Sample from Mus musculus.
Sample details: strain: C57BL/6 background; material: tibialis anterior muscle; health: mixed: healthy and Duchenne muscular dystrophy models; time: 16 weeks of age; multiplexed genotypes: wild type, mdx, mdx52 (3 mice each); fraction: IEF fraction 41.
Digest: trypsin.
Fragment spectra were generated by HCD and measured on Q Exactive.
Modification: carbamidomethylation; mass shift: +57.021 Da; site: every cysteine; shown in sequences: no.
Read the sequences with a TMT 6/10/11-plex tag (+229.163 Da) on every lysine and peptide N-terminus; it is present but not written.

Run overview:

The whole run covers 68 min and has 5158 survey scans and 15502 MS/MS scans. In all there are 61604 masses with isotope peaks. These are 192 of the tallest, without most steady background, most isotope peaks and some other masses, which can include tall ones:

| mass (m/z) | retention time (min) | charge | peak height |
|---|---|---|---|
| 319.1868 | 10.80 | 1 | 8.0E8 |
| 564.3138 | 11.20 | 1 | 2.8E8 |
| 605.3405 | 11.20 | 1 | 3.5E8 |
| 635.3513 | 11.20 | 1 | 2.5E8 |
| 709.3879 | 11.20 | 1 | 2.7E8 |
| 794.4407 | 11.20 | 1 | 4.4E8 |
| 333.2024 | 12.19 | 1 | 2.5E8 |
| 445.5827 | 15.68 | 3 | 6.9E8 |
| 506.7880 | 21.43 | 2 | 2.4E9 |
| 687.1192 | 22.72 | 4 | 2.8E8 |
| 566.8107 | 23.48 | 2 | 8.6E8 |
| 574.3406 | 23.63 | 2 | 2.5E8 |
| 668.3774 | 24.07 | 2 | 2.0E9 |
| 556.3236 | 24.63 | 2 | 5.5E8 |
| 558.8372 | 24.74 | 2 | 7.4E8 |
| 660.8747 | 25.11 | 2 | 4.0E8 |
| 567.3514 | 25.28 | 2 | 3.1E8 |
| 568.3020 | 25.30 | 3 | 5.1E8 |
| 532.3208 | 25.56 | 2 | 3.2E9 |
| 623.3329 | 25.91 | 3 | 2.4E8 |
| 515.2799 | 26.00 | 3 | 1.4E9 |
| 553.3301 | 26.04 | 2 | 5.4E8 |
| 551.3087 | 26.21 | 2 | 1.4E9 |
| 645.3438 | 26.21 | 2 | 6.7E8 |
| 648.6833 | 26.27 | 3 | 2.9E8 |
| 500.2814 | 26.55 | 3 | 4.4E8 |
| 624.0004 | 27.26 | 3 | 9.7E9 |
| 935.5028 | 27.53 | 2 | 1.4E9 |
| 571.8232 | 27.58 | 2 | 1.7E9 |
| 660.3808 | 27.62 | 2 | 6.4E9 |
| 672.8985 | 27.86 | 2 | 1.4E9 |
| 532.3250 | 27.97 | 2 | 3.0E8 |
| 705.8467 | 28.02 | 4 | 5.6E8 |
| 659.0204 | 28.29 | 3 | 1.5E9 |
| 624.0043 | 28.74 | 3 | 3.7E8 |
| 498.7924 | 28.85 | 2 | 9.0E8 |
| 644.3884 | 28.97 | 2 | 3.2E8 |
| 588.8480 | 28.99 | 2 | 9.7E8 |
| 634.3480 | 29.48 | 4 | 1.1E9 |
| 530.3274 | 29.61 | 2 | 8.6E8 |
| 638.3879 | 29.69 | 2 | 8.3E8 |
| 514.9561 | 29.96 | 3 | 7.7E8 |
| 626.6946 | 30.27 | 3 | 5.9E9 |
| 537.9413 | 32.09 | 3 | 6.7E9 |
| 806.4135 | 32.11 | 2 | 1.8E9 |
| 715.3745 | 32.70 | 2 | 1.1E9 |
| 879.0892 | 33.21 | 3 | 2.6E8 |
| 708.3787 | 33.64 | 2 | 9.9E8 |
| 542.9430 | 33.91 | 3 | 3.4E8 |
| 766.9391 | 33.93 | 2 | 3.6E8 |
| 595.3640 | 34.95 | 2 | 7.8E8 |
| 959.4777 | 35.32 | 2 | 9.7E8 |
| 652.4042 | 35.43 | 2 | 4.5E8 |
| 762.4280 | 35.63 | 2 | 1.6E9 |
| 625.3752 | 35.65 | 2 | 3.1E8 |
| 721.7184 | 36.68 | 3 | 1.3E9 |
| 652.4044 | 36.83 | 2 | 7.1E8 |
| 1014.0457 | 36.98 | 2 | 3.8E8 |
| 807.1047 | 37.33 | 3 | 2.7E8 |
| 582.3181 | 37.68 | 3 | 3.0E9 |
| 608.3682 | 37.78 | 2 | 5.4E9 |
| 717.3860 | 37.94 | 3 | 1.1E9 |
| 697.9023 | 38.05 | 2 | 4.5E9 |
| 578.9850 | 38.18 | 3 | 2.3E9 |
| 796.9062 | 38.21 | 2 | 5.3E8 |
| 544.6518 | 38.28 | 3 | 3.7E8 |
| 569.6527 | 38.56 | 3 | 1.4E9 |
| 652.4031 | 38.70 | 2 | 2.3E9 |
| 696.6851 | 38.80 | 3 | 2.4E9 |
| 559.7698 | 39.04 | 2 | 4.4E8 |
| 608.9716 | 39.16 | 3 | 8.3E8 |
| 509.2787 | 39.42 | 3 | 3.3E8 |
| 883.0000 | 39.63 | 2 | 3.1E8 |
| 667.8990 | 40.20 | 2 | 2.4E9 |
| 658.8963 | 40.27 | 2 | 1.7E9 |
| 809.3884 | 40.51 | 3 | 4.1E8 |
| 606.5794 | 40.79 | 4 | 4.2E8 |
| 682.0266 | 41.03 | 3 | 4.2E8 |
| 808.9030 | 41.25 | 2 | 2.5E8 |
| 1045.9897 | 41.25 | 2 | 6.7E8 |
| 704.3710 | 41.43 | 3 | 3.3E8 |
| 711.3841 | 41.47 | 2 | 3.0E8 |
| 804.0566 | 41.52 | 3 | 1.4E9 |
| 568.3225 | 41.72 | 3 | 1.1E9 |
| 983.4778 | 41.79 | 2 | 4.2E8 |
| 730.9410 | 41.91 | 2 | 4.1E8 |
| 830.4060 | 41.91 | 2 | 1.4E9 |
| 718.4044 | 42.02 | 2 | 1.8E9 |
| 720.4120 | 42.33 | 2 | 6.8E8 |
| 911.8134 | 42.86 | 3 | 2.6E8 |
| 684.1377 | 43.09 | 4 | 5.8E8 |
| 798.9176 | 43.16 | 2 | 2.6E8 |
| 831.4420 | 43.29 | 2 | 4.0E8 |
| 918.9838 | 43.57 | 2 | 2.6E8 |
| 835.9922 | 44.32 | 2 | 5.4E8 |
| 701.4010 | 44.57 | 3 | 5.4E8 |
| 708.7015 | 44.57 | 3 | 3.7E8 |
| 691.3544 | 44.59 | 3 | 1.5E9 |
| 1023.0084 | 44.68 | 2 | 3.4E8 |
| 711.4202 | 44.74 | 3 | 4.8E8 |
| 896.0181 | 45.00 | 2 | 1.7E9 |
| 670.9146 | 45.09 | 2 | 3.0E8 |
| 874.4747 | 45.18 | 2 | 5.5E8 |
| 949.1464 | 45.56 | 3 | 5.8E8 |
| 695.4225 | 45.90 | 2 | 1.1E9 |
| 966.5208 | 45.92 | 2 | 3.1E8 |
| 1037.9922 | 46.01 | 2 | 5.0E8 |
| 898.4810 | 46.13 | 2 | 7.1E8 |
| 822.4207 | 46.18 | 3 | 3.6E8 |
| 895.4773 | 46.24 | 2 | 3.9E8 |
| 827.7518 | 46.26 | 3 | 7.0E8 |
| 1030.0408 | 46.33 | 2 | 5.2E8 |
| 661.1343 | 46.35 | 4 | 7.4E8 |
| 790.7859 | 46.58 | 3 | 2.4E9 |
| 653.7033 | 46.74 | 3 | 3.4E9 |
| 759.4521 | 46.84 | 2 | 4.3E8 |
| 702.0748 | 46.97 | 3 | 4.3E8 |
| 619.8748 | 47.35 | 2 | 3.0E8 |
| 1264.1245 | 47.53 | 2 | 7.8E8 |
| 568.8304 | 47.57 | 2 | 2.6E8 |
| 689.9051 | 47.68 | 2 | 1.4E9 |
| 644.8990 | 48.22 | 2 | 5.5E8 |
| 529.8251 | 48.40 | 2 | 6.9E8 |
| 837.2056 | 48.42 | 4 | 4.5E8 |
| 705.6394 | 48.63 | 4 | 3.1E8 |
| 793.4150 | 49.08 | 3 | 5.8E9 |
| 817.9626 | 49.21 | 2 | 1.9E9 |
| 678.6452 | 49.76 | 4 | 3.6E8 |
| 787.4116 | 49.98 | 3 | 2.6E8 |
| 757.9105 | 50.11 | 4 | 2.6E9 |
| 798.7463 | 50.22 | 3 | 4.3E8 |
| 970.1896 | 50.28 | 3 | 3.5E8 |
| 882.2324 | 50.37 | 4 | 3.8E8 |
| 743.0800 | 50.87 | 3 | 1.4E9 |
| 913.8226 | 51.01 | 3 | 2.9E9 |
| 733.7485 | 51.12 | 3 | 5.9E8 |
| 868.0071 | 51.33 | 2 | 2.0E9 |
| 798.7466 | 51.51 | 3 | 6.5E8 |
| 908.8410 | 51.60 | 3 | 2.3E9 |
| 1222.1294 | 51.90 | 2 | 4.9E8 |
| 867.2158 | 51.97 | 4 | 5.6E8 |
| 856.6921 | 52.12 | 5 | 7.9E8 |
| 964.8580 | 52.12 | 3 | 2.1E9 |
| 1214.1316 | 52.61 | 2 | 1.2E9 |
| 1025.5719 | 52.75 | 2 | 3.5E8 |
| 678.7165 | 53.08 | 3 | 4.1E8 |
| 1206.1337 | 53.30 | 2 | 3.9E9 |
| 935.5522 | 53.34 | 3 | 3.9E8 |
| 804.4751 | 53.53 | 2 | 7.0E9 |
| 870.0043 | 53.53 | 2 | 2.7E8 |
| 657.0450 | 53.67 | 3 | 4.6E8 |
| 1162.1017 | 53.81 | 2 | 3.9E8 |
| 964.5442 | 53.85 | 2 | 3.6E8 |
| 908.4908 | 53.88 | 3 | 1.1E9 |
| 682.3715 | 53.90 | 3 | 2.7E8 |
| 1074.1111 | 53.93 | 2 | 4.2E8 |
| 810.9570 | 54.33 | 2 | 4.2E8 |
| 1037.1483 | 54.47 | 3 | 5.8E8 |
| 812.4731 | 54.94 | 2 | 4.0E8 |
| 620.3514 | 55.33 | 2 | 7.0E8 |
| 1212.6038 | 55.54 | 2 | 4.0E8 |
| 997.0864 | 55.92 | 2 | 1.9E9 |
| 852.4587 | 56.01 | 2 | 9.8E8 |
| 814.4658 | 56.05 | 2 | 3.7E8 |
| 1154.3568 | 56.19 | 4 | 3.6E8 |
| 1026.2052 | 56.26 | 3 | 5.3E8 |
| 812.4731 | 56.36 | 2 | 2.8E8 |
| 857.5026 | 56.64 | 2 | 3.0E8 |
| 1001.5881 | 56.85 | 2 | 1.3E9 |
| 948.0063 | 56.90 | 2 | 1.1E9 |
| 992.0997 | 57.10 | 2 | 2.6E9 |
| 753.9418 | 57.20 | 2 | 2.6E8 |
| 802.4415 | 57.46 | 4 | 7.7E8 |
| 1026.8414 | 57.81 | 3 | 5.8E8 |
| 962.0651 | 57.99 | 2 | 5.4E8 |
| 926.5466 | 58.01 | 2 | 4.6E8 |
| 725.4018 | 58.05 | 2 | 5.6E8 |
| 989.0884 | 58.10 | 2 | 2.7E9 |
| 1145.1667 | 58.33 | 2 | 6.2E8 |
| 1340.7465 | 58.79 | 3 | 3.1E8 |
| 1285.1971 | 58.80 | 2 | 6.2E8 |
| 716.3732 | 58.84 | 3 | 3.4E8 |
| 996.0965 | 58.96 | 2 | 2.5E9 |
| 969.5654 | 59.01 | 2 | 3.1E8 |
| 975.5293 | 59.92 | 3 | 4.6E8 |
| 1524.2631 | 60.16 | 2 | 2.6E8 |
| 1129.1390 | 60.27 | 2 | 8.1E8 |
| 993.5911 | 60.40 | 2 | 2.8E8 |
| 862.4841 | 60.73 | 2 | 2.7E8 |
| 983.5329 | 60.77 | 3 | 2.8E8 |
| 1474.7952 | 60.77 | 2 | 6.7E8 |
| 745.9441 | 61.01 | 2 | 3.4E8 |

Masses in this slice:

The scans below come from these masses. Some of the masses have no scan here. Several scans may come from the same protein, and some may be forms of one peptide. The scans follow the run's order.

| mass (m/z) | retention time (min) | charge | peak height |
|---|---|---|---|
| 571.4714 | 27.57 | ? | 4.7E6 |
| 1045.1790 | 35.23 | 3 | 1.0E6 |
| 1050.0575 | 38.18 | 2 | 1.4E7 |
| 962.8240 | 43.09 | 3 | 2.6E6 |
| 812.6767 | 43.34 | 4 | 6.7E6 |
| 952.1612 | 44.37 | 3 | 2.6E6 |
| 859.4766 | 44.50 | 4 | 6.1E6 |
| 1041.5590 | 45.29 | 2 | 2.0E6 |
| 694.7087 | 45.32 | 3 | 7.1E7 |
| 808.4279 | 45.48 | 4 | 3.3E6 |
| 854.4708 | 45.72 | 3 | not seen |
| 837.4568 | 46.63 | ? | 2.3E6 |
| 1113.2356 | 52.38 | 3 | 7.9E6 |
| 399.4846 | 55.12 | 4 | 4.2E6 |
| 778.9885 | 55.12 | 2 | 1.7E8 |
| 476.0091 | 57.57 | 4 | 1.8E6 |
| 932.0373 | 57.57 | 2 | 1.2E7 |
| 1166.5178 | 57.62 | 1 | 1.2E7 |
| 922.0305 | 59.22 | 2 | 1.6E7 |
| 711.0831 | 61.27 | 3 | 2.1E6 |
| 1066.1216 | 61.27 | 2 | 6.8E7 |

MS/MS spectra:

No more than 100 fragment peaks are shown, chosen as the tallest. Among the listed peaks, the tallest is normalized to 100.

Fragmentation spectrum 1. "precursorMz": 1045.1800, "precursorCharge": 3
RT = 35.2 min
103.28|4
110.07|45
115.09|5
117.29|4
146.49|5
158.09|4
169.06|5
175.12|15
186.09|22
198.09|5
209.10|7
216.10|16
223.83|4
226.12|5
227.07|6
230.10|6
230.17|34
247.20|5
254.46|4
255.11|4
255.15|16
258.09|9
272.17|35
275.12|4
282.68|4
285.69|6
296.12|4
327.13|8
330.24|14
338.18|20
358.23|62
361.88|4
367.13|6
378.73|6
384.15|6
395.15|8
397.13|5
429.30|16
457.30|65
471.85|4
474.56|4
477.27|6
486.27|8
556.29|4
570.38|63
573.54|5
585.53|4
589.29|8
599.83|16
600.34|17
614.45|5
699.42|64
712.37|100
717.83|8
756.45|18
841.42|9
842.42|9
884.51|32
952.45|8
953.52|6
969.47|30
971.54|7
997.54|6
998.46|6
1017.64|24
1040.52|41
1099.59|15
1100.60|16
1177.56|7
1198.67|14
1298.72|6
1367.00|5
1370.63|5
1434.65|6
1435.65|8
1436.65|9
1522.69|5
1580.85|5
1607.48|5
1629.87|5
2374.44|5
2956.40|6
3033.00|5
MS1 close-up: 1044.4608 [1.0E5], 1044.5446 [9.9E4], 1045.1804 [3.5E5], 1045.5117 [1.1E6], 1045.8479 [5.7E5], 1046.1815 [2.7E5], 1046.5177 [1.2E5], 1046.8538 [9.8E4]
Marked peaks:
- imm H, 110.07
- y1-NH3, 158.09
- y1, 175.12
- GQ internal, 186.09
- QS-H2O internal, 198.09
- HA internal, 209.10
- QS internal, 216.10
- PQ internal, 226.12
- PC-CO internal, 230.10
- tag ion, 230.17
- y2-NH3, 255.15
- PC internal, 258.09
- y2, 272.17
- a1, 330.24
- b1, 358.23
- PCH internal, 395.15
- a2, 429.30
- b2, 457.30
- b3, 570.38
- y10^2+, 589.29
- b4, 699.42
- y6, 712.37
- y12^2+, 717.83
- b5, 756.45
- y7, 841.42
- y7 M+1, 842.42
- b6, 884.51
- y8-NH3, 952.45
- b7-H2O, 953.52
- y8, 969.47
- b7, 971.54
- y9, 1040.52
- b8, 1099.59
- b8 M+1, 1100.60
- y10, 1177.56
- b9, 1198.67
- y12, 1434.65
- y12 M+1, 1435.65
- y12 M+2, 1436.65
Sequences that fit: {"QVLEGQSQVVEDASPCHAQEPQSQPR": "very strong"}
Protein: 1-aminocyclopropane-1-carboxylate synthase-like protein 1 (Accs, A2AIG8)

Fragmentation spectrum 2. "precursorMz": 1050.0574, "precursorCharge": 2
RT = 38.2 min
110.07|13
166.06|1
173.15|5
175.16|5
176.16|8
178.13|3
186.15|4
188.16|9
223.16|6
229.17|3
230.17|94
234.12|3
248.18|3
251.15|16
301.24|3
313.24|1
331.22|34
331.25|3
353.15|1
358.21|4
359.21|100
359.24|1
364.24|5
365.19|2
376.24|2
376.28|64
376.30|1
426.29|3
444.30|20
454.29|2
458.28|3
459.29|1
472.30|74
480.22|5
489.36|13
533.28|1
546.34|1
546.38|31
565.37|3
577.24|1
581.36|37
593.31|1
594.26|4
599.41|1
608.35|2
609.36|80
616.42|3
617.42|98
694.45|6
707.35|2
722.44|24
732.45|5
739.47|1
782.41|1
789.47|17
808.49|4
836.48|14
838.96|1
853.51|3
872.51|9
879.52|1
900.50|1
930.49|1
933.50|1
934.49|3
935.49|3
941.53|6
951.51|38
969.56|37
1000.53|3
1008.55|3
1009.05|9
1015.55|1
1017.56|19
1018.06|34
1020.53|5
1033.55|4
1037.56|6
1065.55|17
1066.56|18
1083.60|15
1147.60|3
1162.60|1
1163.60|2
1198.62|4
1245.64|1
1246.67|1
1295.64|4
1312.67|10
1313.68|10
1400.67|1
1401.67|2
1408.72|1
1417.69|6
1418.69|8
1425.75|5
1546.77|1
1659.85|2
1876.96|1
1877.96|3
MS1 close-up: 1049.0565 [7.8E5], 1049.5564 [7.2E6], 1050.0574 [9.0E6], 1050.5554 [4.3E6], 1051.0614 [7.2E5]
Marked peaks:
- imm H, 110.07
- LH-CO internal, 223.16
- tag ion, 230.17
- LH internal, 251.15
- a1, 331.22
- b1, 359.21
- LHL internal, 364.24
- HLN internal, 365.19
- y1, 376.28
- a2, 444.30
- b2-H2O, 454.29
- b2, 472.30
- HLND internal, 480.22
- y2, 489.36
- b7^2+, 533.28
- y3, 546.38
- a3, 581.36
- y4-H2O, 599.41
- b3, 609.36
- y4, 617.42
- a4, 694.45
- b4, 722.44
- y5, 732.45
- y6, 789.47
- a5, 808.49
- b5, 836.48
- y7-CH4SO, 872.51
- b6-H2O, 933.50
- b6-NH3, 934.49
- b6-NH3 M+1, 935.49
- b6, 951.51
- y8-CH4SO, 969.56
- y8-H2O, 1015.55
- parent-CH4SO^2+, 1017.56
- parent-CH4SO^2+ M+1, 1018.06
- y8, 1033.55
- a7, 1037.56
- b7, 1065.55
- b7 M+1, 1066.56
- y9-CH4SO, 1083.60
- y9, 1147.60
- b8, 1162.60
- b8 M+1, 1163.60
- y10-CH4SO, 1198.62
- b9-CH4SO, 1245.64
- y11-CH4SO, 1312.67
- y11-CH4SO M+1, 1313.68
- b11-CH4SO, 1417.69
- b11-CH4SO M+1, 1418.69
- y12-CH4SO, 1425.75
Sequences that fit: {"ELHLNDNPM[+15.9949]GDAGLK as its M+1 isotope": "very strong"}
Protein: Ribonuclease inhibitor (Rnh1, Q91VI7)

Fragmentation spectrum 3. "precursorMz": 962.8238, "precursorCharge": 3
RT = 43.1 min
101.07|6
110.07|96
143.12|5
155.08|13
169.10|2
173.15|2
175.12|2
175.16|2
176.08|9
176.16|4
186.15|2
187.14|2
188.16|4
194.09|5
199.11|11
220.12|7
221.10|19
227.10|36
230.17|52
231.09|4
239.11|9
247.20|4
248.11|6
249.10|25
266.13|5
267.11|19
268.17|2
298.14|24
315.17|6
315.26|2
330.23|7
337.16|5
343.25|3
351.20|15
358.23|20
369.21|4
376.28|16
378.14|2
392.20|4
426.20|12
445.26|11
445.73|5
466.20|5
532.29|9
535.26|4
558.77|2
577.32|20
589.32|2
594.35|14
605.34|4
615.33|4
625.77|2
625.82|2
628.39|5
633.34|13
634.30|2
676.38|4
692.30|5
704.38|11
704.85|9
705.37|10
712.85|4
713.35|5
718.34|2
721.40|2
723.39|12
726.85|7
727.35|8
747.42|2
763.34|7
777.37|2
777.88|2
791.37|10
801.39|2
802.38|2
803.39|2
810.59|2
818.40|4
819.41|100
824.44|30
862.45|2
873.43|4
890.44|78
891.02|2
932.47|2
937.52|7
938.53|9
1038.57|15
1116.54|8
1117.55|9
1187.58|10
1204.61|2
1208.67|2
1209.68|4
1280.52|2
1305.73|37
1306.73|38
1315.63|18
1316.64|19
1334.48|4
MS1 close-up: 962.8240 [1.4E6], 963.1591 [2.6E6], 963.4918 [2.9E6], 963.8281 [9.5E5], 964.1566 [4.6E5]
Marked peaks:
- imm Q, 101.07
- imm H, 110.07
- PG internal, 155.08
- AP internal, 169.10
- PE-CO internal, 199.11
- PE internal, 227.10
- tag ion, 230.17
- HE-CO internal, 239.11
- HE-H2O internal, 249.10
- QH internal, 266.13
- HE internal, 267.11
- PGI internal, 268.17
- APE internal, 298.14
- a1, 330.23
- AQH internal, 337.16
- b1, 358.23
- PGIT internal, 369.21
- y1, 376.28
- PEAQ internal, 426.20
- b2, 445.26
- EAQH internal, 466.20
- b3, 532.29
- y2-NH3, 577.32
- y2, 594.35
- a4, 605.34
- b4-H2O, 615.33
- b4, 633.34
- a5, 676.38
- PEAQHE internal, 692.30
- b5, 704.38
- b12-NH3^2+, 718.34
- y3, 723.39
- b12^2+, 726.85
- b12^2+ M+1, 727.35
- b13^2+, 791.37
- b6-H2O, 801.39
- b6-NH3, 802.38
- b6-NH3 M+1, 803.39
- b6, 819.41
- y4, 824.44
- a7, 862.45
- b7, 890.44
- y5, 937.52
- y6, 1038.57
- b9, 1116.54
- b9 M+1, 1117.55
- b10, 1187.58
- y8, 1208.67
- y9, 1305.73
- y9 M+1, 1306.73
- b11, 1315.63
- b11 M+1, 1316.64
Sequences that fit: {"QSSTADAPEAQHEPGITITEW[+31.9898]K": "strong"}
Protein: Phosphorylase b kinase regulatory subunit beta (Phkb, Q7TSH2)

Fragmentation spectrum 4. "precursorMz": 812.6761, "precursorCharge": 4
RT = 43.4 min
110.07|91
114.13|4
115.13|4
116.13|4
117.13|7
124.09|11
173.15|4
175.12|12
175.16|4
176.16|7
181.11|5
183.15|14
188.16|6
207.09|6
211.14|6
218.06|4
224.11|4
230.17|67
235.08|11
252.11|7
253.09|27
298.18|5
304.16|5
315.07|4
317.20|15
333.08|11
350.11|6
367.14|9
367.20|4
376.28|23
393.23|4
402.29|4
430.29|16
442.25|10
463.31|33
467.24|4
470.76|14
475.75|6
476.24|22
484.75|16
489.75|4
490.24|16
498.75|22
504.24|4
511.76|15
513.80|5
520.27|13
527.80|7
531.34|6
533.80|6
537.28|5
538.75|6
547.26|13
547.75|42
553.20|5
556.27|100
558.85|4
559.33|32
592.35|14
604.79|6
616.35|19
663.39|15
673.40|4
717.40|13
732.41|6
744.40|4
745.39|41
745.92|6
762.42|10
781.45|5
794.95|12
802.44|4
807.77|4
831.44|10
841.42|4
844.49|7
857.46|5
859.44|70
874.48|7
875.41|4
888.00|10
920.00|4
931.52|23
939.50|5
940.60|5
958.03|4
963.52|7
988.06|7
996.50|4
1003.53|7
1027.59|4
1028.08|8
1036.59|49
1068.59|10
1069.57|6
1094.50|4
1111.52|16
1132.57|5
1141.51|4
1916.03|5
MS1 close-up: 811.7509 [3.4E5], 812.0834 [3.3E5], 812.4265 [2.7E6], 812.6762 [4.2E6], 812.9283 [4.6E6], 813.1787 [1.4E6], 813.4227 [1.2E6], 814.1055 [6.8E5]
Marked peaks:
- imm H, 110.07
- PL-CO internal, 183.15
- PL internal, 211.14
- NH-CO internal, 224.11
- tag ion, 230.17
- NH internal, 252.11
- HD internal, 253.09
- PLS internal, 298.18
- b1, 317.20
- NHD internal, 367.14
- y1, 376.28
- a2, 402.29
- b2, 430.29
- y2, 463.31
- b7-H2O^2+, 489.75
- b7-NH3^2+, 490.24
- b7^2+, 498.75
- a3, 531.34
- b8-H2O^2+, 547.26
- b8-NH3^2+, 547.75
- b8^2+, 556.27
- b3, 559.33
- y3, 592.35
- b9^2+, 604.79
- b4, 616.35
- y4, 663.39
- a5, 717.40
- b5, 745.39
- a6, 831.44
- b6-H2O, 841.42
- b6, 859.44
- y6-CH4SO, 874.48
- y12-CH4SO^2+, 888.00
- y12^2+, 920.00
- y13-CH4SO^2+, 931.52
- y13^2+, 963.52
- b7, 996.50
- y7-CH4SO, 1003.53
- y15-CH4SO^2+, 1036.59
- y15^2+, 1068.59
- b8-NH3, 1094.50
- b8, 1111.52
- y8-CH4SO, 1132.57
Sequences that fit: {"SLEGENHDPLSSVVKEEQM[+15.9949]AESK as its M+1 isotope": "very strong"}
Protein: Nestin (Nes, Q6P5H2)

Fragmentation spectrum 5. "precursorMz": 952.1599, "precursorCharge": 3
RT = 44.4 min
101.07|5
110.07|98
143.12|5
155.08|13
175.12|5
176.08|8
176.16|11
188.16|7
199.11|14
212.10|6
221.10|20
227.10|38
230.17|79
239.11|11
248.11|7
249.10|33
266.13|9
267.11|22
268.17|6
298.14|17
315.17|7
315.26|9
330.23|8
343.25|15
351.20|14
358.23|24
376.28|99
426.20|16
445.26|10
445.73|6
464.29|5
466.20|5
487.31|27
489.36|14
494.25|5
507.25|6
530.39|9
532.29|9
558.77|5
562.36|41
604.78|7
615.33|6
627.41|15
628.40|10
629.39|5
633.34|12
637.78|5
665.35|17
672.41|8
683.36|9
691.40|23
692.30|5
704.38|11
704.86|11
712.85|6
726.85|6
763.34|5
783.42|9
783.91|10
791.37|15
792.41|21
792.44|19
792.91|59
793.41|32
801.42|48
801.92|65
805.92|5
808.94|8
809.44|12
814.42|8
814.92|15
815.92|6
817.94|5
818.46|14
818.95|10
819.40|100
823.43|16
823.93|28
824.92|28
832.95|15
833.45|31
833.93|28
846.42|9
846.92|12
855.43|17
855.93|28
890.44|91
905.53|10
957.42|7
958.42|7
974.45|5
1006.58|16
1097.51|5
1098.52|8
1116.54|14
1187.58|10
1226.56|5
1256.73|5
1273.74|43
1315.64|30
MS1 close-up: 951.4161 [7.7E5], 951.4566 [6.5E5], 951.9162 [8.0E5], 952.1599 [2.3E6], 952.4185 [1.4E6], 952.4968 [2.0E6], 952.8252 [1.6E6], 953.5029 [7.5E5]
Compared with scan 3, the neutral mass is about 31.99 Da lighter. Recurring here: scan 3's b6, b7, b9, b10, b11, b12^2+, b13^2+ and y1. Moved by the same mass: that scan's y2 to 562.36, y3 to 691.40, y4 to 792.44, y5 to 905.53, y6 to 1006.58.
Marked peaks:
- imm Q, 101.07
- imm H, 110.07
- tag ion, 230.17
- PGI internal, 268.17
- APE internal, 298.14
- a1, 330.23
- b1, 358.23
- y1, 376.28
- PEAQ internal, 426.20
- b2, 445.26
- EAQH internal, 466.20
- b3, 532.29
- y2, 562.36
- b4-H2O, 615.33
- b4, 633.34
- y3, 691.40
- PEAQHE internal, 692.30
- b5, 704.38
- b12^2+, 726.85
- b13^2+, 791.37
- y4, 792.44
- b6, 819.40
- b7, 890.44
- y5, 905.53
- y6, 1006.58
- b9-H2O, 1098.52
- b9, 1116.54
- b10, 1187.58
- y9, 1273.74
- b11, 1315.64
Sequences that fit: {"QSSTADAPEAQHEPGITITEWK": "very strong"}
Protein: Phosphorylase b kinase regulatory subunit beta (Phkb, Q7TSH2)

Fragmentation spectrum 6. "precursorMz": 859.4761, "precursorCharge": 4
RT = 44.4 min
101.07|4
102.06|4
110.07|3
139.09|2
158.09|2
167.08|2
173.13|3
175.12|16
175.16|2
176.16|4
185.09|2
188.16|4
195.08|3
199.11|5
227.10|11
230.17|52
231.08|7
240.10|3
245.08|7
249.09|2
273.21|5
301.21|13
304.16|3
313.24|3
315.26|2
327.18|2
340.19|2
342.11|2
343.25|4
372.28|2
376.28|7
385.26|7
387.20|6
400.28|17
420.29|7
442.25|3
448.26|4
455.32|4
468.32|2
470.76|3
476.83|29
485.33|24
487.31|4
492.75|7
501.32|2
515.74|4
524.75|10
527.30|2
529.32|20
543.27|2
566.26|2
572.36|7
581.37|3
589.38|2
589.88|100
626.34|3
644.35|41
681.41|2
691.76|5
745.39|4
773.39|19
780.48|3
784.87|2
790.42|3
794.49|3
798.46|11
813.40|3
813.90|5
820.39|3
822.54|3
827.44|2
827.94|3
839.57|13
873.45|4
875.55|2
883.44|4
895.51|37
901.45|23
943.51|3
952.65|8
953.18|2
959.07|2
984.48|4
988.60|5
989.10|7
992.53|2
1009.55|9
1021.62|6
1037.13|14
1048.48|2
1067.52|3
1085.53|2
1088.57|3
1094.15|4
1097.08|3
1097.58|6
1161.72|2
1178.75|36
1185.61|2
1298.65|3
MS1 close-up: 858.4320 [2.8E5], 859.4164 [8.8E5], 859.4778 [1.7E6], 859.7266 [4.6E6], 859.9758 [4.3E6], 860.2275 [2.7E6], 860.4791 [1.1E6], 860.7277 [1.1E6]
Marked peaks:
- imm Q, 101.07
- imm E, 102.06
- y1-NH3, 158.09
- y1, 175.12
- PE-CO internal, 199.11
- PE internal, 227.10
- tag ion, 230.17
- M[+15.9949]T-H2O internal, 231.08
- ED internal, 245.08
- M[+15.9949]T internal, 249.09
- a1, 273.21
- b1, 301.21
- PEL internal, 340.19
- a2, 372.28
- y3, 385.26
- b2, 400.28
- y5^2+, 420.29
- PK internal, 455.32
- y6-NH3^2+, 468.32
- y6^2+, 476.83
- EK internal, 487.31
- a3, 501.32
- b3, 529.32
- KVD internal, 572.36
- y8-NH3^2+, 581.37
- y8^2+, 589.88
- b4-H2O, 626.34
- b4, 644.35
- PPEK internal, 681.41
- y14^3+, 691.76
- a5, 745.39
- b5, 773.39
- PPEKV internal, 780.48
- PELPK internal, 794.49
- PEKVD internal, 798.46
- y5-NH3, 822.54
- y5, 839.57
- a6, 873.45
- y11^2+, 875.55
- b6-H2O, 883.44
- PPEKVD internal, 895.51
- b6, 901.45
- y6, 952.65
- b7-CH4SO, 984.48
- y13^2+, 988.60
- y13^2+ M+1, 989.10
- y14^2+, 1037.13
- b7, 1048.48
- b8-CH4SO, 1085.53
- y15^2+, 1094.15
- y8-NH3, 1161.72
- y8, 1178.75
- b10-CH4SO, 1298.65
Sequences that fit: {"AVEDEQM[+15.9949]TVNPPEKVDPELPKPLR": "very strong"}
Protein: Nestin (Nes, Q6P5H2)

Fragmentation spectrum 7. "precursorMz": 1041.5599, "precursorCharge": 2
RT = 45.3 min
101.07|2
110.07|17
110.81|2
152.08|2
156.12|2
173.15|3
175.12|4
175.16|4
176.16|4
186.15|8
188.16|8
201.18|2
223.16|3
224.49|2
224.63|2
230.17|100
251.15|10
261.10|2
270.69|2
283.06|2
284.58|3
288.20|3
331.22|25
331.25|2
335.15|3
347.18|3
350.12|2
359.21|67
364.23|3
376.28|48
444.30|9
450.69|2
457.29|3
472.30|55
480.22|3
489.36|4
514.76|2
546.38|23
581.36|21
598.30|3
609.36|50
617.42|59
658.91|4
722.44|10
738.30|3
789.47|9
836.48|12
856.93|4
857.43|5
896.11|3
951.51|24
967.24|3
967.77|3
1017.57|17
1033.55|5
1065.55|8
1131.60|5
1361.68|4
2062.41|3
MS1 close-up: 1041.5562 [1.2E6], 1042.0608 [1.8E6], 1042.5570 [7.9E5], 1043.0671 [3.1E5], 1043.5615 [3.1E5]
Marked peaks:
- imm H, 110.07
- LH-CO internal, 223.16
- tag ion, 230.17
- LH internal, 251.15
- a1, 331.22
- b1, 359.21
- LHL internal, 364.23
- y1, 376.28
- a2, 444.30
- b2, 472.30
- HLND internal, 480.22
- y2, 489.36
- y3, 546.38
- a3, 581.36
- b3, 609.36
- y4, 617.42
- b4, 722.44
- y6, 789.47
- b5, 836.48
- b6, 951.51
- y8, 1017.57
- b7, 1065.55
- y9, 1131.60
Sequences that fit: {"ELHLNDNPMGDAGLK": "very strong"}
Protein: Ribonuclease inhibitor (Rnh1, Q91VI7)

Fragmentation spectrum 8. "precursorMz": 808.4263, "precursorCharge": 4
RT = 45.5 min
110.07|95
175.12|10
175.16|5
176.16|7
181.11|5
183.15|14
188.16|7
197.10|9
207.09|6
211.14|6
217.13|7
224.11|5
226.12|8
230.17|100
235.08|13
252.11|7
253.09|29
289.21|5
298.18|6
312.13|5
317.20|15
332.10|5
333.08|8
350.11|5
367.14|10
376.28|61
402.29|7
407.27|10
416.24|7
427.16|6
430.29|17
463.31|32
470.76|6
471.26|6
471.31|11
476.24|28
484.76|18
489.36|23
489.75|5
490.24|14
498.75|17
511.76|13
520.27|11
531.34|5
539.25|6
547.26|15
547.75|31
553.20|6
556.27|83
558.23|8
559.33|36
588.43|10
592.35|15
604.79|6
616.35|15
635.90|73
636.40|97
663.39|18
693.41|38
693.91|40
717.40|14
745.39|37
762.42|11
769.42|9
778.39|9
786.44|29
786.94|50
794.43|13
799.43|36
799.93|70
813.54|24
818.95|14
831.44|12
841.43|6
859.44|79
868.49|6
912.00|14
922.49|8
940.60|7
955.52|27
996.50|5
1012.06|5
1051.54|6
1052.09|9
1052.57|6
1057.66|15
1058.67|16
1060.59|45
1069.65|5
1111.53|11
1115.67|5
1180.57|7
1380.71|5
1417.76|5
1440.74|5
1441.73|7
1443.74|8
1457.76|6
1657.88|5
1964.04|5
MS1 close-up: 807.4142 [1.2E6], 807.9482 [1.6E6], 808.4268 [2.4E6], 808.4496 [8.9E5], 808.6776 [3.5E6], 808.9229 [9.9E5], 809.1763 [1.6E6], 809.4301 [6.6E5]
Marked peaks:
- imm H, 110.07
- PL-CO internal, 183.15
- PL internal, 211.14
- NH-CO internal, 224.11
- tag ion, 230.17
- NH internal, 252.11
- HD internal, 253.09
- a1, 289.21
- PLS internal, 298.18
- b1, 317.20
- NHD internal, 367.14
- y1, 376.28
- a2, 402.29
- b2, 430.29
- y2, 463.31
- b7-H2O^2+, 489.75
- b7-NH3^2+, 490.24
- b7^2+, 498.75
- a3, 531.34
- b8-H2O^2+, 547.26
- b8-NH3^2+, 547.75
- b8^2+, 556.27
- b3, 559.33
- y3, 592.35
- b9^2+, 604.79
- b4, 616.35
- y4, 663.39
- a5, 717.40
- b5, 745.39
- y9^2+, 769.42
- y5, 794.43
- y10^2+, 818.95
- a6, 831.44
- b6-H2O, 841.43
- b6, 859.44
- y11^2+, 868.49
- y12^2+, 912.00
- y6, 922.49
- y13^2+, 955.52
- b7, 996.50
- y14^2+, 1012.06
- y7, 1051.54
- y15^2+, 1060.59
- b8, 1111.53
- y8, 1180.57
- y22^2+, 1457.76
Sequences that fit: {"SLEGENHDPLSSVVKEEQMAESK": "very strong"}
Protein: Nestin (Nes, Q6P5H2)

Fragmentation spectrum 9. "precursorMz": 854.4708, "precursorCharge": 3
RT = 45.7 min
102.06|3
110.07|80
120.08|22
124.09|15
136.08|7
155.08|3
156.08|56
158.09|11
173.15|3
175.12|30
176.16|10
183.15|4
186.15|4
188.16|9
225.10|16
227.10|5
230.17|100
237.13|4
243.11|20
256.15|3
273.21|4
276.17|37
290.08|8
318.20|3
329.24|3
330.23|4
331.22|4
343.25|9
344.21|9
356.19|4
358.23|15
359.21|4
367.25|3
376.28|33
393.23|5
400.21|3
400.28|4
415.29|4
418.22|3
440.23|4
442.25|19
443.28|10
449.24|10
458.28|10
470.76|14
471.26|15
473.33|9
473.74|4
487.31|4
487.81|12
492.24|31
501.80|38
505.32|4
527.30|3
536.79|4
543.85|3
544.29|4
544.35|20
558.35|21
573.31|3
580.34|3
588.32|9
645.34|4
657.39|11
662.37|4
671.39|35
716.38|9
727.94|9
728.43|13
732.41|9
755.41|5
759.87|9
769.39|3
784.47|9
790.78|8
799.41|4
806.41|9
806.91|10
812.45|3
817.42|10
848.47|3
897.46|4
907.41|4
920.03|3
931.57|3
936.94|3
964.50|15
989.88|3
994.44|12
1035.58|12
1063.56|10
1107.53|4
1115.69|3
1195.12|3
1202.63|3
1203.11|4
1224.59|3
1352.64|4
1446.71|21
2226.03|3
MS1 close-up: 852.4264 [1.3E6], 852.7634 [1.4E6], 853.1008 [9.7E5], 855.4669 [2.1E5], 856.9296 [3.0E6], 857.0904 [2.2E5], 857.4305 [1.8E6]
Marked peaks:
- imm E, 102.06
- y1-NH3, 158.09
- y1, 175.12
- tag ion, 230.17
- y2, 276.17
- a1, 330.23
- b1, 358.23
- b2-NH3, 442.25
- y4, 492.24
- b5^2+, 501.80
- b6^2+, 558.35
- b3, 588.32
- b4, 645.34
- b8^2+, 671.39
- b9^2+, 727.94
- b9^2+ M+1, 728.43
- b10^2+, 784.47
- parent-H2O^3+, 848.47
- y9, 907.41
- y10, 994.44
- b16^2+, 1035.58
- y11, 1107.53
- b6, 1115.69
- y14, 1446.71
Sequences that fit: {"QTEGKIPELLSGGSVDSETR": "very strong"}
Protein: Leukocyte elastase inhibitor (Serpinb9, O08797)

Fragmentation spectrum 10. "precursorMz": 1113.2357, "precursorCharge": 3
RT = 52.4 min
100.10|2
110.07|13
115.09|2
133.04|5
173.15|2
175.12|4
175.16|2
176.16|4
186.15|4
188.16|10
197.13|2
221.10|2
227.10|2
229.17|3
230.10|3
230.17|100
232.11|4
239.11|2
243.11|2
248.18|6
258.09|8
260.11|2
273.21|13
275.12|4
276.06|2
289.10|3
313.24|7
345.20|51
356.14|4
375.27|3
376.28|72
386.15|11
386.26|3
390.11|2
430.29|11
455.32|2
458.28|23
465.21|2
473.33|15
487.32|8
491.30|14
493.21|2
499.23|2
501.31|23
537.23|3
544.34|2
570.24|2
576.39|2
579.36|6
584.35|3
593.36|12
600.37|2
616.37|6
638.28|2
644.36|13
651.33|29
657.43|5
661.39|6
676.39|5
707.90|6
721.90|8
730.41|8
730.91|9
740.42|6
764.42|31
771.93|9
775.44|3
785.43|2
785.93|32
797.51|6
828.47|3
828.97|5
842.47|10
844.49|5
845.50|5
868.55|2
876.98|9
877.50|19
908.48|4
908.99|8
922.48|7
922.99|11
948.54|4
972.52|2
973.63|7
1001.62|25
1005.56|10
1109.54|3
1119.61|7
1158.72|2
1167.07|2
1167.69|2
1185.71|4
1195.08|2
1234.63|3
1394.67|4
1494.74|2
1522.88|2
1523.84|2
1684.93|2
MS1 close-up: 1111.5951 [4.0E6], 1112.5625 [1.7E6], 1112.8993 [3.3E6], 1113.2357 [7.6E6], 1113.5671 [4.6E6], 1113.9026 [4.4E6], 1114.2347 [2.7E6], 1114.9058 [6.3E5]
Marked peaks:
- imm C(cam), 133.04
- PC-CO internal, 230.10
- tag ion, 230.17
- CV-CO internal, 232.11
- NGA internal, 243.11
- PC internal, 258.09
- CV internal, 260.11
- CD internal, 276.06
- CQ internal, 289.10
- b1, 345.20
- y1, 376.28
- PCQ internal, 386.15
- CDN internal, 390.11
- a2, 430.29
- KP internal, 455.32
- b2, 458.28
- y2, 491.30
- PCQI internal, 499.23
- b4^2+, 501.31
- WK internal, 544.34
- PSPCQ internal, 570.24
- b6-H2O^2+, 584.35
- b6^2+, 593.36
- a3, 616.37
- b3, 644.36
- y3, 651.33
- IWK internal, 657.43
- b8^2+, 721.90
- y4, 764.42
- b9^2+, 785.93
- b10^2+, 842.47
- y5, 877.50
- b11^2+, 922.48
- b11^2+ M+1, 922.99
- y6, 948.54
- a4, 973.63
- b4, 1001.62
- y7, 1005.56
- b14^2+, 1109.54
- y8, 1119.61
- b6-H2O, 1167.69
- b6, 1185.71
- b16^2+, 1195.08
- y9, 1234.63
- y10, 1394.67
Sequences that fit: {"DIWKPSPCQICVCDNGAILCDK as its M+1 isotope": "very strong"}
Protein: Collagen alpha-2(V) chain (Col5a2, Q3U962)

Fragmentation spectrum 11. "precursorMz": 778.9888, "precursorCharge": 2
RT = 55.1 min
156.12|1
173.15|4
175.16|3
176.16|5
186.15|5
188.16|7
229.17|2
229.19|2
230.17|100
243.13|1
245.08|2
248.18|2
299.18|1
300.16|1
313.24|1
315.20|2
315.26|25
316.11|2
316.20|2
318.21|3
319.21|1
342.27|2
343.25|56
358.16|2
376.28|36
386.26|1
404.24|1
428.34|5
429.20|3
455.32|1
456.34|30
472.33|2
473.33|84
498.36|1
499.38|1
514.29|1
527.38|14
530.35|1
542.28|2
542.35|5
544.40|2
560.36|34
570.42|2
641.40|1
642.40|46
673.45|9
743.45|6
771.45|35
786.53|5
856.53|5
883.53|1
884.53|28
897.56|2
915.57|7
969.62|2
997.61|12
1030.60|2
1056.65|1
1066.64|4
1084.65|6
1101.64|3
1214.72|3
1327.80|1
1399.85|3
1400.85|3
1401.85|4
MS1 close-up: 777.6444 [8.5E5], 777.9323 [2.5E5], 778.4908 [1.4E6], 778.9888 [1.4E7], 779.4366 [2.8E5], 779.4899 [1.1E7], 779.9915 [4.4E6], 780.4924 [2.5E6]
Marked peaks:
- tag ion, 230.17
- EL internal, 243.13
- DE internal, 245.08
- LAD internal, 300.16
- a1, 315.26
- ADE internal, 316.11
- b1, 343.25
- DEL internal, 358.16
- y1, 376.28
- a2, 428.34
- LADE internal, 429.20
- y2-H2O, 455.32
- b2, 456.34
- y2, 473.33
- a3, 499.38
- b3, 527.38
- y3-H2O, 542.35
- y3, 560.36
- b4, 642.40
- y4, 673.45
- a5, 743.45
- b5, 771.45
- y5, 786.53
- a6, 856.53
- b6, 884.53
- y6-H2O, 897.56
- y6, 915.57
- a7, 969.62
- b7, 997.61
- y7, 1030.60
- a8, 1056.65
- b8-H2O, 1066.64
- b8, 1084.65
- y8, 1101.64
- y9, 1214.72
Sequences that fit: {"LLADELISPK": "very strong"}
Protein: Phosphorylase b kinase regulatory subunit beta (Phkb, Q7TSH2)

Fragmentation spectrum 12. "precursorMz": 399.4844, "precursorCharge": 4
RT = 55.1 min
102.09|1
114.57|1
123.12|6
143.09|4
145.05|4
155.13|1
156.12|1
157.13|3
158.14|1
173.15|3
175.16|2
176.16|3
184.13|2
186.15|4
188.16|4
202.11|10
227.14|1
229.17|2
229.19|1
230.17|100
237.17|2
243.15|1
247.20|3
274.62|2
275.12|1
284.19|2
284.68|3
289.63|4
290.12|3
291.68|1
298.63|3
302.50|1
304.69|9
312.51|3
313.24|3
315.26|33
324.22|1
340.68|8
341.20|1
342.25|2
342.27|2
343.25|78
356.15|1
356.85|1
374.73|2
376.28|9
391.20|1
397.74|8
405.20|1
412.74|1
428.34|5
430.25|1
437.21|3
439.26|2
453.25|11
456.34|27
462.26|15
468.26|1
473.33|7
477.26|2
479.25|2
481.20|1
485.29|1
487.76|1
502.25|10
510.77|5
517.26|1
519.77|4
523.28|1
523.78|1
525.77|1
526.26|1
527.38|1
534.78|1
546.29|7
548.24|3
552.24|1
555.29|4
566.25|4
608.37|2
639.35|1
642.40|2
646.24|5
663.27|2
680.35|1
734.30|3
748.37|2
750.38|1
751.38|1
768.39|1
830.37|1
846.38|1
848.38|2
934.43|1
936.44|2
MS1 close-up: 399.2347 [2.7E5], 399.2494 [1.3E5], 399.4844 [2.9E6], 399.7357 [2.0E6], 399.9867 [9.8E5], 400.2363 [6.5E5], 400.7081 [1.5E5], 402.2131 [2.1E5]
Relative to scan 11, the neutral mass is about 37.95 Da heavier. Recurring here: scan 11's b1, b2, b3, b4, y1 and y2.
Marked peaks:
- tag ion, 230.17
- y2^2+, 237.17
- a1, 315.26
- b1, 343.25
- y1, 376.28
- a2, 428.34
- b2, 456.34
- y6-H2O^2+, 468.26
- y2, 473.33
- y6^2+, 477.26
- E[+37.9469]LIS internal, 481.20
- y7-H2O^2+, 525.77
- y7-NH3^2+, 526.26
- b3, 527.38
- y7^2+, 534.78
- b4, 642.40
Sequences that fit: {"LLADELISPK and a calcium ion in place of two protons (+37.947 Da), position not fixed by the fragments": "strong"}
Protein: Phosphorylase b kinase regulatory subunit beta (Phkb, Q7TSH2)

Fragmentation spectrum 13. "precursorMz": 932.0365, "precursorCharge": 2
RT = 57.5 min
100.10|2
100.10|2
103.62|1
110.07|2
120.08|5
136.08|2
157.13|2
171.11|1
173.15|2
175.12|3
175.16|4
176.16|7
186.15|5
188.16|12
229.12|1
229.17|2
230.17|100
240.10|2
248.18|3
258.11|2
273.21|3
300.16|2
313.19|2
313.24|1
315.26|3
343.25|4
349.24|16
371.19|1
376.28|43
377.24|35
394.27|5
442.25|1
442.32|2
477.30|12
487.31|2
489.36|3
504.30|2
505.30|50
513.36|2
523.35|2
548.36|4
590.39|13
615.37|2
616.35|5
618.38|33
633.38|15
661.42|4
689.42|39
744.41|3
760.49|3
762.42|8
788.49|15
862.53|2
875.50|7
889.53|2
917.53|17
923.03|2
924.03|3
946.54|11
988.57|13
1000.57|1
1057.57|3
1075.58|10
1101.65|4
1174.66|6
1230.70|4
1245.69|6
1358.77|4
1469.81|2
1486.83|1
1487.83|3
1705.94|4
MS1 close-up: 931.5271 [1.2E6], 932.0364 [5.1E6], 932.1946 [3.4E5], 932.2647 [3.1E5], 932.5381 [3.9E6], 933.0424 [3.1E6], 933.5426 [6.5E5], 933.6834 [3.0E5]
Marked peaks:
- imm F, 120.08
- AV internal, 171.11
- VE internal, 229.12
- tag ion, 230.17
- EQ-H2O internal, 240.10
- EQ internal, 258.11
- AVE internal, 300.16
- QLA internal, 313.19
- a1, 349.24
- LEQ internal, 371.19
- y1, 376.28
- b1, 377.24
- a2, 477.30
- y2-H2O, 487.31
- b2, 505.30
- a3, 590.39
- y3-H2O, 615.37
- y3-NH3, 616.35
- b3, 618.38
- y3, 633.38
- a4, 661.42
- b4, 689.42
- y4-H2O, 744.41
- a5, 760.49
- y4, 762.42
- b5, 788.49
- y5, 875.50
- a6, 889.53
- b6, 917.53
- parent-H2O^2+, 923.03
- y6, 946.54
- b7, 988.57
- y7-H2O, 1057.57
- y7, 1075.58
- b8, 1101.65
- y8, 1174.66
- b9, 1230.70
- y9, 1245.69
- b10, 1358.77
- y11, 1486.83
Sequences that fit: {"FQLAVEALEQEK": "very strong"}
Protein: Nestin (Nes, Q6P5H2)

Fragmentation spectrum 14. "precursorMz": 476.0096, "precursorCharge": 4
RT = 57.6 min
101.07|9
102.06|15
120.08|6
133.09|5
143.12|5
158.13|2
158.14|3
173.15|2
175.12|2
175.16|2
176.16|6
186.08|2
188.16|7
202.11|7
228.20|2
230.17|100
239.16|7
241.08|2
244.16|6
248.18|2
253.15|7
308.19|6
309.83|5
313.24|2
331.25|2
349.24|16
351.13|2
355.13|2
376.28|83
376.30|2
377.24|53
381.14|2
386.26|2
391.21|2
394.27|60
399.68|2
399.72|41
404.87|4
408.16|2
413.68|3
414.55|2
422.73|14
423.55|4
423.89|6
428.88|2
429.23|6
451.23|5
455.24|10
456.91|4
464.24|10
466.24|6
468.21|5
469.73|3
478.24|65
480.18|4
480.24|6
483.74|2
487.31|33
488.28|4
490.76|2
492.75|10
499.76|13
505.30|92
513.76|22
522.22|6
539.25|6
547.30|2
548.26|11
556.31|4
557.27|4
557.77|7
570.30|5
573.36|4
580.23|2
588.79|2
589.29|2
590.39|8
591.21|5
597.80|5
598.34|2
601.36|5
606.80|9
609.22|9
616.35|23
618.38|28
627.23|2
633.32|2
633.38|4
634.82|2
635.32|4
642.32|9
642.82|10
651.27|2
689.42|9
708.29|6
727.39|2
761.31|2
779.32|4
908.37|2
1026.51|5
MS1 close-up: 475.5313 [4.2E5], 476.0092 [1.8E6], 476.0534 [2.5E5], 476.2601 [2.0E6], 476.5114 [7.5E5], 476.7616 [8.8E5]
Compared with scan 13, the neutral mass is about 37.95 Da heavier. The peaks in common include that scan's b1, b2, b3, b4, y1 and y3. Moved by the same mass: that scan's b7 to 1026.51.
Marked peaks:
- imm Q, 101.07
- imm E, 102.06
- imm F, 120.08
- tag ion, 230.17
- y2-H2O^2+, 244.16
- y3-H2O^2+, 308.19
- a1, 349.24
- y1, 376.28
- b1, 377.24
- y2-H2O, 487.31
- b2-NH3, 488.28
- b2, 505.30
- y7-H2O^2+, 548.26
- y7^2+, 557.27
- a3, 590.39
- y8-H2O^2+, 597.80
- b3-NH3, 601.36
- y8^2+, 606.80
- y3-NH3, 616.35
- b3, 618.38
- y9-H2O^2+, 633.32
- y3, 633.38
- y9^2+, 642.32
- y9^2+ M+1, 642.82
- b4, 689.42
- b7, 1026.51
Sequences that fit: {"FQLAVEALEQEK plus a calcium ion in place of two protons (+37.947 Da), site not determined": "strong"}
Protein: Nestin (Nes, Q6P5H2)

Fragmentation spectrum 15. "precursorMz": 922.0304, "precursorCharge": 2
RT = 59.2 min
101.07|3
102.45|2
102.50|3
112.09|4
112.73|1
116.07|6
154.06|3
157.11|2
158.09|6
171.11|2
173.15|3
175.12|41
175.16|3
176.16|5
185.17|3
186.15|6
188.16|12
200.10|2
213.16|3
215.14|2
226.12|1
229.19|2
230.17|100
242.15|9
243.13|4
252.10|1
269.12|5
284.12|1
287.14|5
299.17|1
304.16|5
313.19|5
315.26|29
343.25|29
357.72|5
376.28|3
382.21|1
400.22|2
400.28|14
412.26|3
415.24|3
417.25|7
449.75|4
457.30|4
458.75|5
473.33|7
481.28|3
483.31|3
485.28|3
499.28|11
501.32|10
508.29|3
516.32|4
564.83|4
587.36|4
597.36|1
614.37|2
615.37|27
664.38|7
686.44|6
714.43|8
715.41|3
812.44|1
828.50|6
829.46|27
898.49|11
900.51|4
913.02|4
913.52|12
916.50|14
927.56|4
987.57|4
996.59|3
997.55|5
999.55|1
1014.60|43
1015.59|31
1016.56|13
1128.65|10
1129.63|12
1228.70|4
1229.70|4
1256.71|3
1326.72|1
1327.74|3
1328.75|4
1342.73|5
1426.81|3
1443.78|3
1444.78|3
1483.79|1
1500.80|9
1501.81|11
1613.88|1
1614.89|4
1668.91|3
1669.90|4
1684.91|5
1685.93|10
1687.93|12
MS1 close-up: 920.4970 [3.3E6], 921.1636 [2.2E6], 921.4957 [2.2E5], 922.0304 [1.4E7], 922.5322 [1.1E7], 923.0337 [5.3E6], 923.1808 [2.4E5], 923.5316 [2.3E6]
Marked peaks:
- imm Q, 101.07
- imm R-NH3, 112.09
- y1-H2O, 157.11
- y1-NH3, 158.09
- AV internal, 171.11
- y1, 175.12
- VL-CO internal, 185.17
- QA internal, 200.10
- VL internal, 213.16
- IE-CO internal, 215.14
- tag ion, 230.17
- LQ internal, 242.15
- IE internal, 243.13
- y2-NH3, 287.14
- QAV internal, 299.17
- y2, 304.16
- LQA internal, 313.19
- a1, 315.26
- b1, 343.25
- y3-NH3, 400.22
- b2, 400.28
- VLQA internal, 412.26
- y3, 417.25
- a3, 473.33
- b3-H2O, 483.31
- b3, 501.32
- y4, 516.32
- y5, 587.36
- b4-H2O, 597.36
- b4, 615.37
- a5, 686.44
- b5, 714.43
- y6, 715.41
- b6-NH3, 812.44
- y7, 828.50
- b6, 829.46
- b7-H2O, 898.49
- parent-H2O^2+, 913.02
- parent-NH3^2+, 913.52
- b7, 916.50
- y8, 927.56
- y9-H2O, 996.59
- b8-H2O, 997.55
- y9, 1014.60
- b9, 1128.65
- y10, 1129.63
- y11, 1228.70
- y11 M+1, 1229.70
- b10, 1256.71
- b11, 1327.74
- b11 M+1, 1328.75
- y12, 1342.73
- b12, 1426.81
- y13, 1443.78
- y13 M+1, 1444.78
- y14-NH3, 1483.79
- y14, 1500.80
- y14 M+1, 1501.81
Sequences that fit: {"LGTNVDSVLQAVIER": "very strong"}
Protein: Translation factor Guf1, mitochondrial (Guf1, Q8C3X4)

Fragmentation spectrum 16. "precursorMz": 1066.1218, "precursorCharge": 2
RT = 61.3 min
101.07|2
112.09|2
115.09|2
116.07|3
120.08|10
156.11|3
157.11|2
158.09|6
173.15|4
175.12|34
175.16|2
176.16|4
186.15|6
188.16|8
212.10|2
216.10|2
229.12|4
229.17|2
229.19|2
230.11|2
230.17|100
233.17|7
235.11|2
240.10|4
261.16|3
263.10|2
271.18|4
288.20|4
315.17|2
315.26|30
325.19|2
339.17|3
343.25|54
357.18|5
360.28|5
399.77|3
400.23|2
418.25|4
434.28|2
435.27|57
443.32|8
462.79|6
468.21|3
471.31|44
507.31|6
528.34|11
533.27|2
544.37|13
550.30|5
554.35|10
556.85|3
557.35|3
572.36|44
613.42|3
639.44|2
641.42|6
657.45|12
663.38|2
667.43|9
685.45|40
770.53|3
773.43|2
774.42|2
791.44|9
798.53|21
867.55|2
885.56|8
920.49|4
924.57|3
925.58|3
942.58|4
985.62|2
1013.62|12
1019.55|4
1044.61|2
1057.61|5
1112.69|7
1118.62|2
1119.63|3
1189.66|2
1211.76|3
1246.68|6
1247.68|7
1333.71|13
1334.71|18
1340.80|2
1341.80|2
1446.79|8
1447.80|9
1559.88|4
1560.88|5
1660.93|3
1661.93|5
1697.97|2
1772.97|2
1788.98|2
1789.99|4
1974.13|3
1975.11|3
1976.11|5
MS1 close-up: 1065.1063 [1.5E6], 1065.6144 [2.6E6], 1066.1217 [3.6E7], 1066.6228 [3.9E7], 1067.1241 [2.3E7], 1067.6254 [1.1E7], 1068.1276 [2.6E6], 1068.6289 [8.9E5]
Marked peaks:
- imm Q, 101.07
- imm R-NH3, 112.09
- imm F, 120.08
- y1-H2O, 157.11
- y1-NH3, 158.09
- y1, 175.12
- QT-H2O internal, 212.10
- SGA internal, 216.10
- VE internal, 229.12
- QT internal, 230.11
- tag ion, 230.17
- FL-CO internal, 233.17
- DF-CO internal, 235.11
- FL internal, 261.16
- DF internal, 263.10
- y2-NH3, 271.18
- y2, 288.20
- SGAV internal, 315.17
- a1, 315.26
- VEQ-H2O internal, 339.17
- b1, 343.25
- VEQ internal, 357.18
- y3-NH3, 418.25
- y3, 435.27
- a2, 443.32
- b2, 471.31
- y4-NH3, 533.27
- a3, 544.37
- y4, 550.30
- b3-H2O, 554.35
- b3, 572.36
- a4, 657.45
- y5, 663.38
- b4-H2O, 667.43
- b4, 685.45
- a5, 770.53
- y6-H2O, 773.43
- y6-NH3, 774.42
- y6, 791.44
- b5, 798.53
- b6-H2O, 867.55
- b6, 885.56
- y7, 920.49
- b7-H2O, 924.57
- b7-H2O M+1, 925.58
- b7, 942.58
- a8, 985.62
- b8, 1013.62
- y8, 1019.55
- parent-NH3^2+, 1057.61
- b9, 1112.69
- y9, 1118.62
- y9 M+1, 1119.63
- y10, 1189.66
- b10, 1211.76
- y11, 1246.68
- y11 M+1, 1247.68
- y12, 1333.71
- y12 M+1, 1334.71
- b11, 1340.80
- b11 M+1, 1341.80
- y13, 1446.79
- y13 M+1, 1447.80
- y14, 1559.88
- y14 M+1, 1560.88
- y15, 1660.93
- y15 M+1, 1661.93
- y16, 1788.98
- y16 M+1, 1789.99
Sequences that fit: {"LQTLISGAVVEQLDFLR": "very strong"}
Protein: Phosphorylase b kinase regulatory subunit beta (Phkb, Q7TSH2)

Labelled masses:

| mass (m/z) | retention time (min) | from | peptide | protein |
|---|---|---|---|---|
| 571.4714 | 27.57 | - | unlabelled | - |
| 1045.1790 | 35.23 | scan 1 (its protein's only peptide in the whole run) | QVLEGQSQVVEDASPCHAQEPQSQPR | Accs (rests on one peptide) |
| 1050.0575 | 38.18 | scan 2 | ELHLNDNPM[+15.9949]GDAGLK as its M+1 isotope | Rnh1 |
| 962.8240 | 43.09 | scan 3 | QSSTADAPEAQHEPGITITEW[+31.9898]K | Phkb |
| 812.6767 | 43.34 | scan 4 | SLEGENHDPLSSVVKEEQM[+15.9949]AESK as its M+1 isotope | Nes |
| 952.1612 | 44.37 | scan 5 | QSSTADAPEAQHEPGITITEWK | Phkb |
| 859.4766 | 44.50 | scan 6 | AVEDEQM[+15.9949]TVNPPEKVDPELPKPLR | Nes |
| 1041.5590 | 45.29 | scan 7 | ELHLNDNPMGDAGLK | Rnh1 |
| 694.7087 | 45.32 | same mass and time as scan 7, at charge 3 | ELHLNDNPMGDAGLK | Rnh1 |
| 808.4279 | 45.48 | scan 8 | SLEGENHDPLSSVVKEEQMAESK | Nes |
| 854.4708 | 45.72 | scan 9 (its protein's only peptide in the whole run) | QTEGKIPELLSGGSVDSETR | Serpinb9 (rests on one peptide) |
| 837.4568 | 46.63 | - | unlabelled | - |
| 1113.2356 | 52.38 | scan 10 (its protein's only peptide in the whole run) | DIWKPSPCQICVCDNGAILCDK as its M+1 isotope | Col5a2 (rests on one peptide) |
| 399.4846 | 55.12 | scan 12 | LLADELISPK and a calcium ion in place of two protons (+37.947 Da), position not fixed by the fragments | Phkb |
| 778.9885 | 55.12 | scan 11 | LLADELISPK | Phkb |
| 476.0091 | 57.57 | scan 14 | FQLAVEALEQEK + a calcium ion in place of two protons (+37.947 Da) (site open) | Nes |
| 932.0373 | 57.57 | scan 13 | FQLAVEALEQEK | Nes |
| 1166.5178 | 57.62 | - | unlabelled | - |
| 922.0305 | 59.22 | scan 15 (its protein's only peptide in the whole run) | LGTNVDSVLQAVIER | Guf1 (rests on one peptide) |
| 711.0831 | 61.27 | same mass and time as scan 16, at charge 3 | LQTLISGAVVEQLDFLR | Phkb |
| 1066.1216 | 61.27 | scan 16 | LQTLISGAVVEQLDFLR | Phkb |

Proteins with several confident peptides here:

- Scans 3, 5, 11, 12 and 16: 3 peptides of Phosphorylase b kinase regulatory subunit beta (Phkb, Q7TSH2). These scans cover residues 445-454, 648-664 and 691-712 of its 1085 residues.
- Scans 4, 6, 8, 13 and 14: 3 peptides of Nestin (Nes, Q6P5H2). These scans cover residues 261-272, 977-999 and 1053-1076 of its 1864 residues.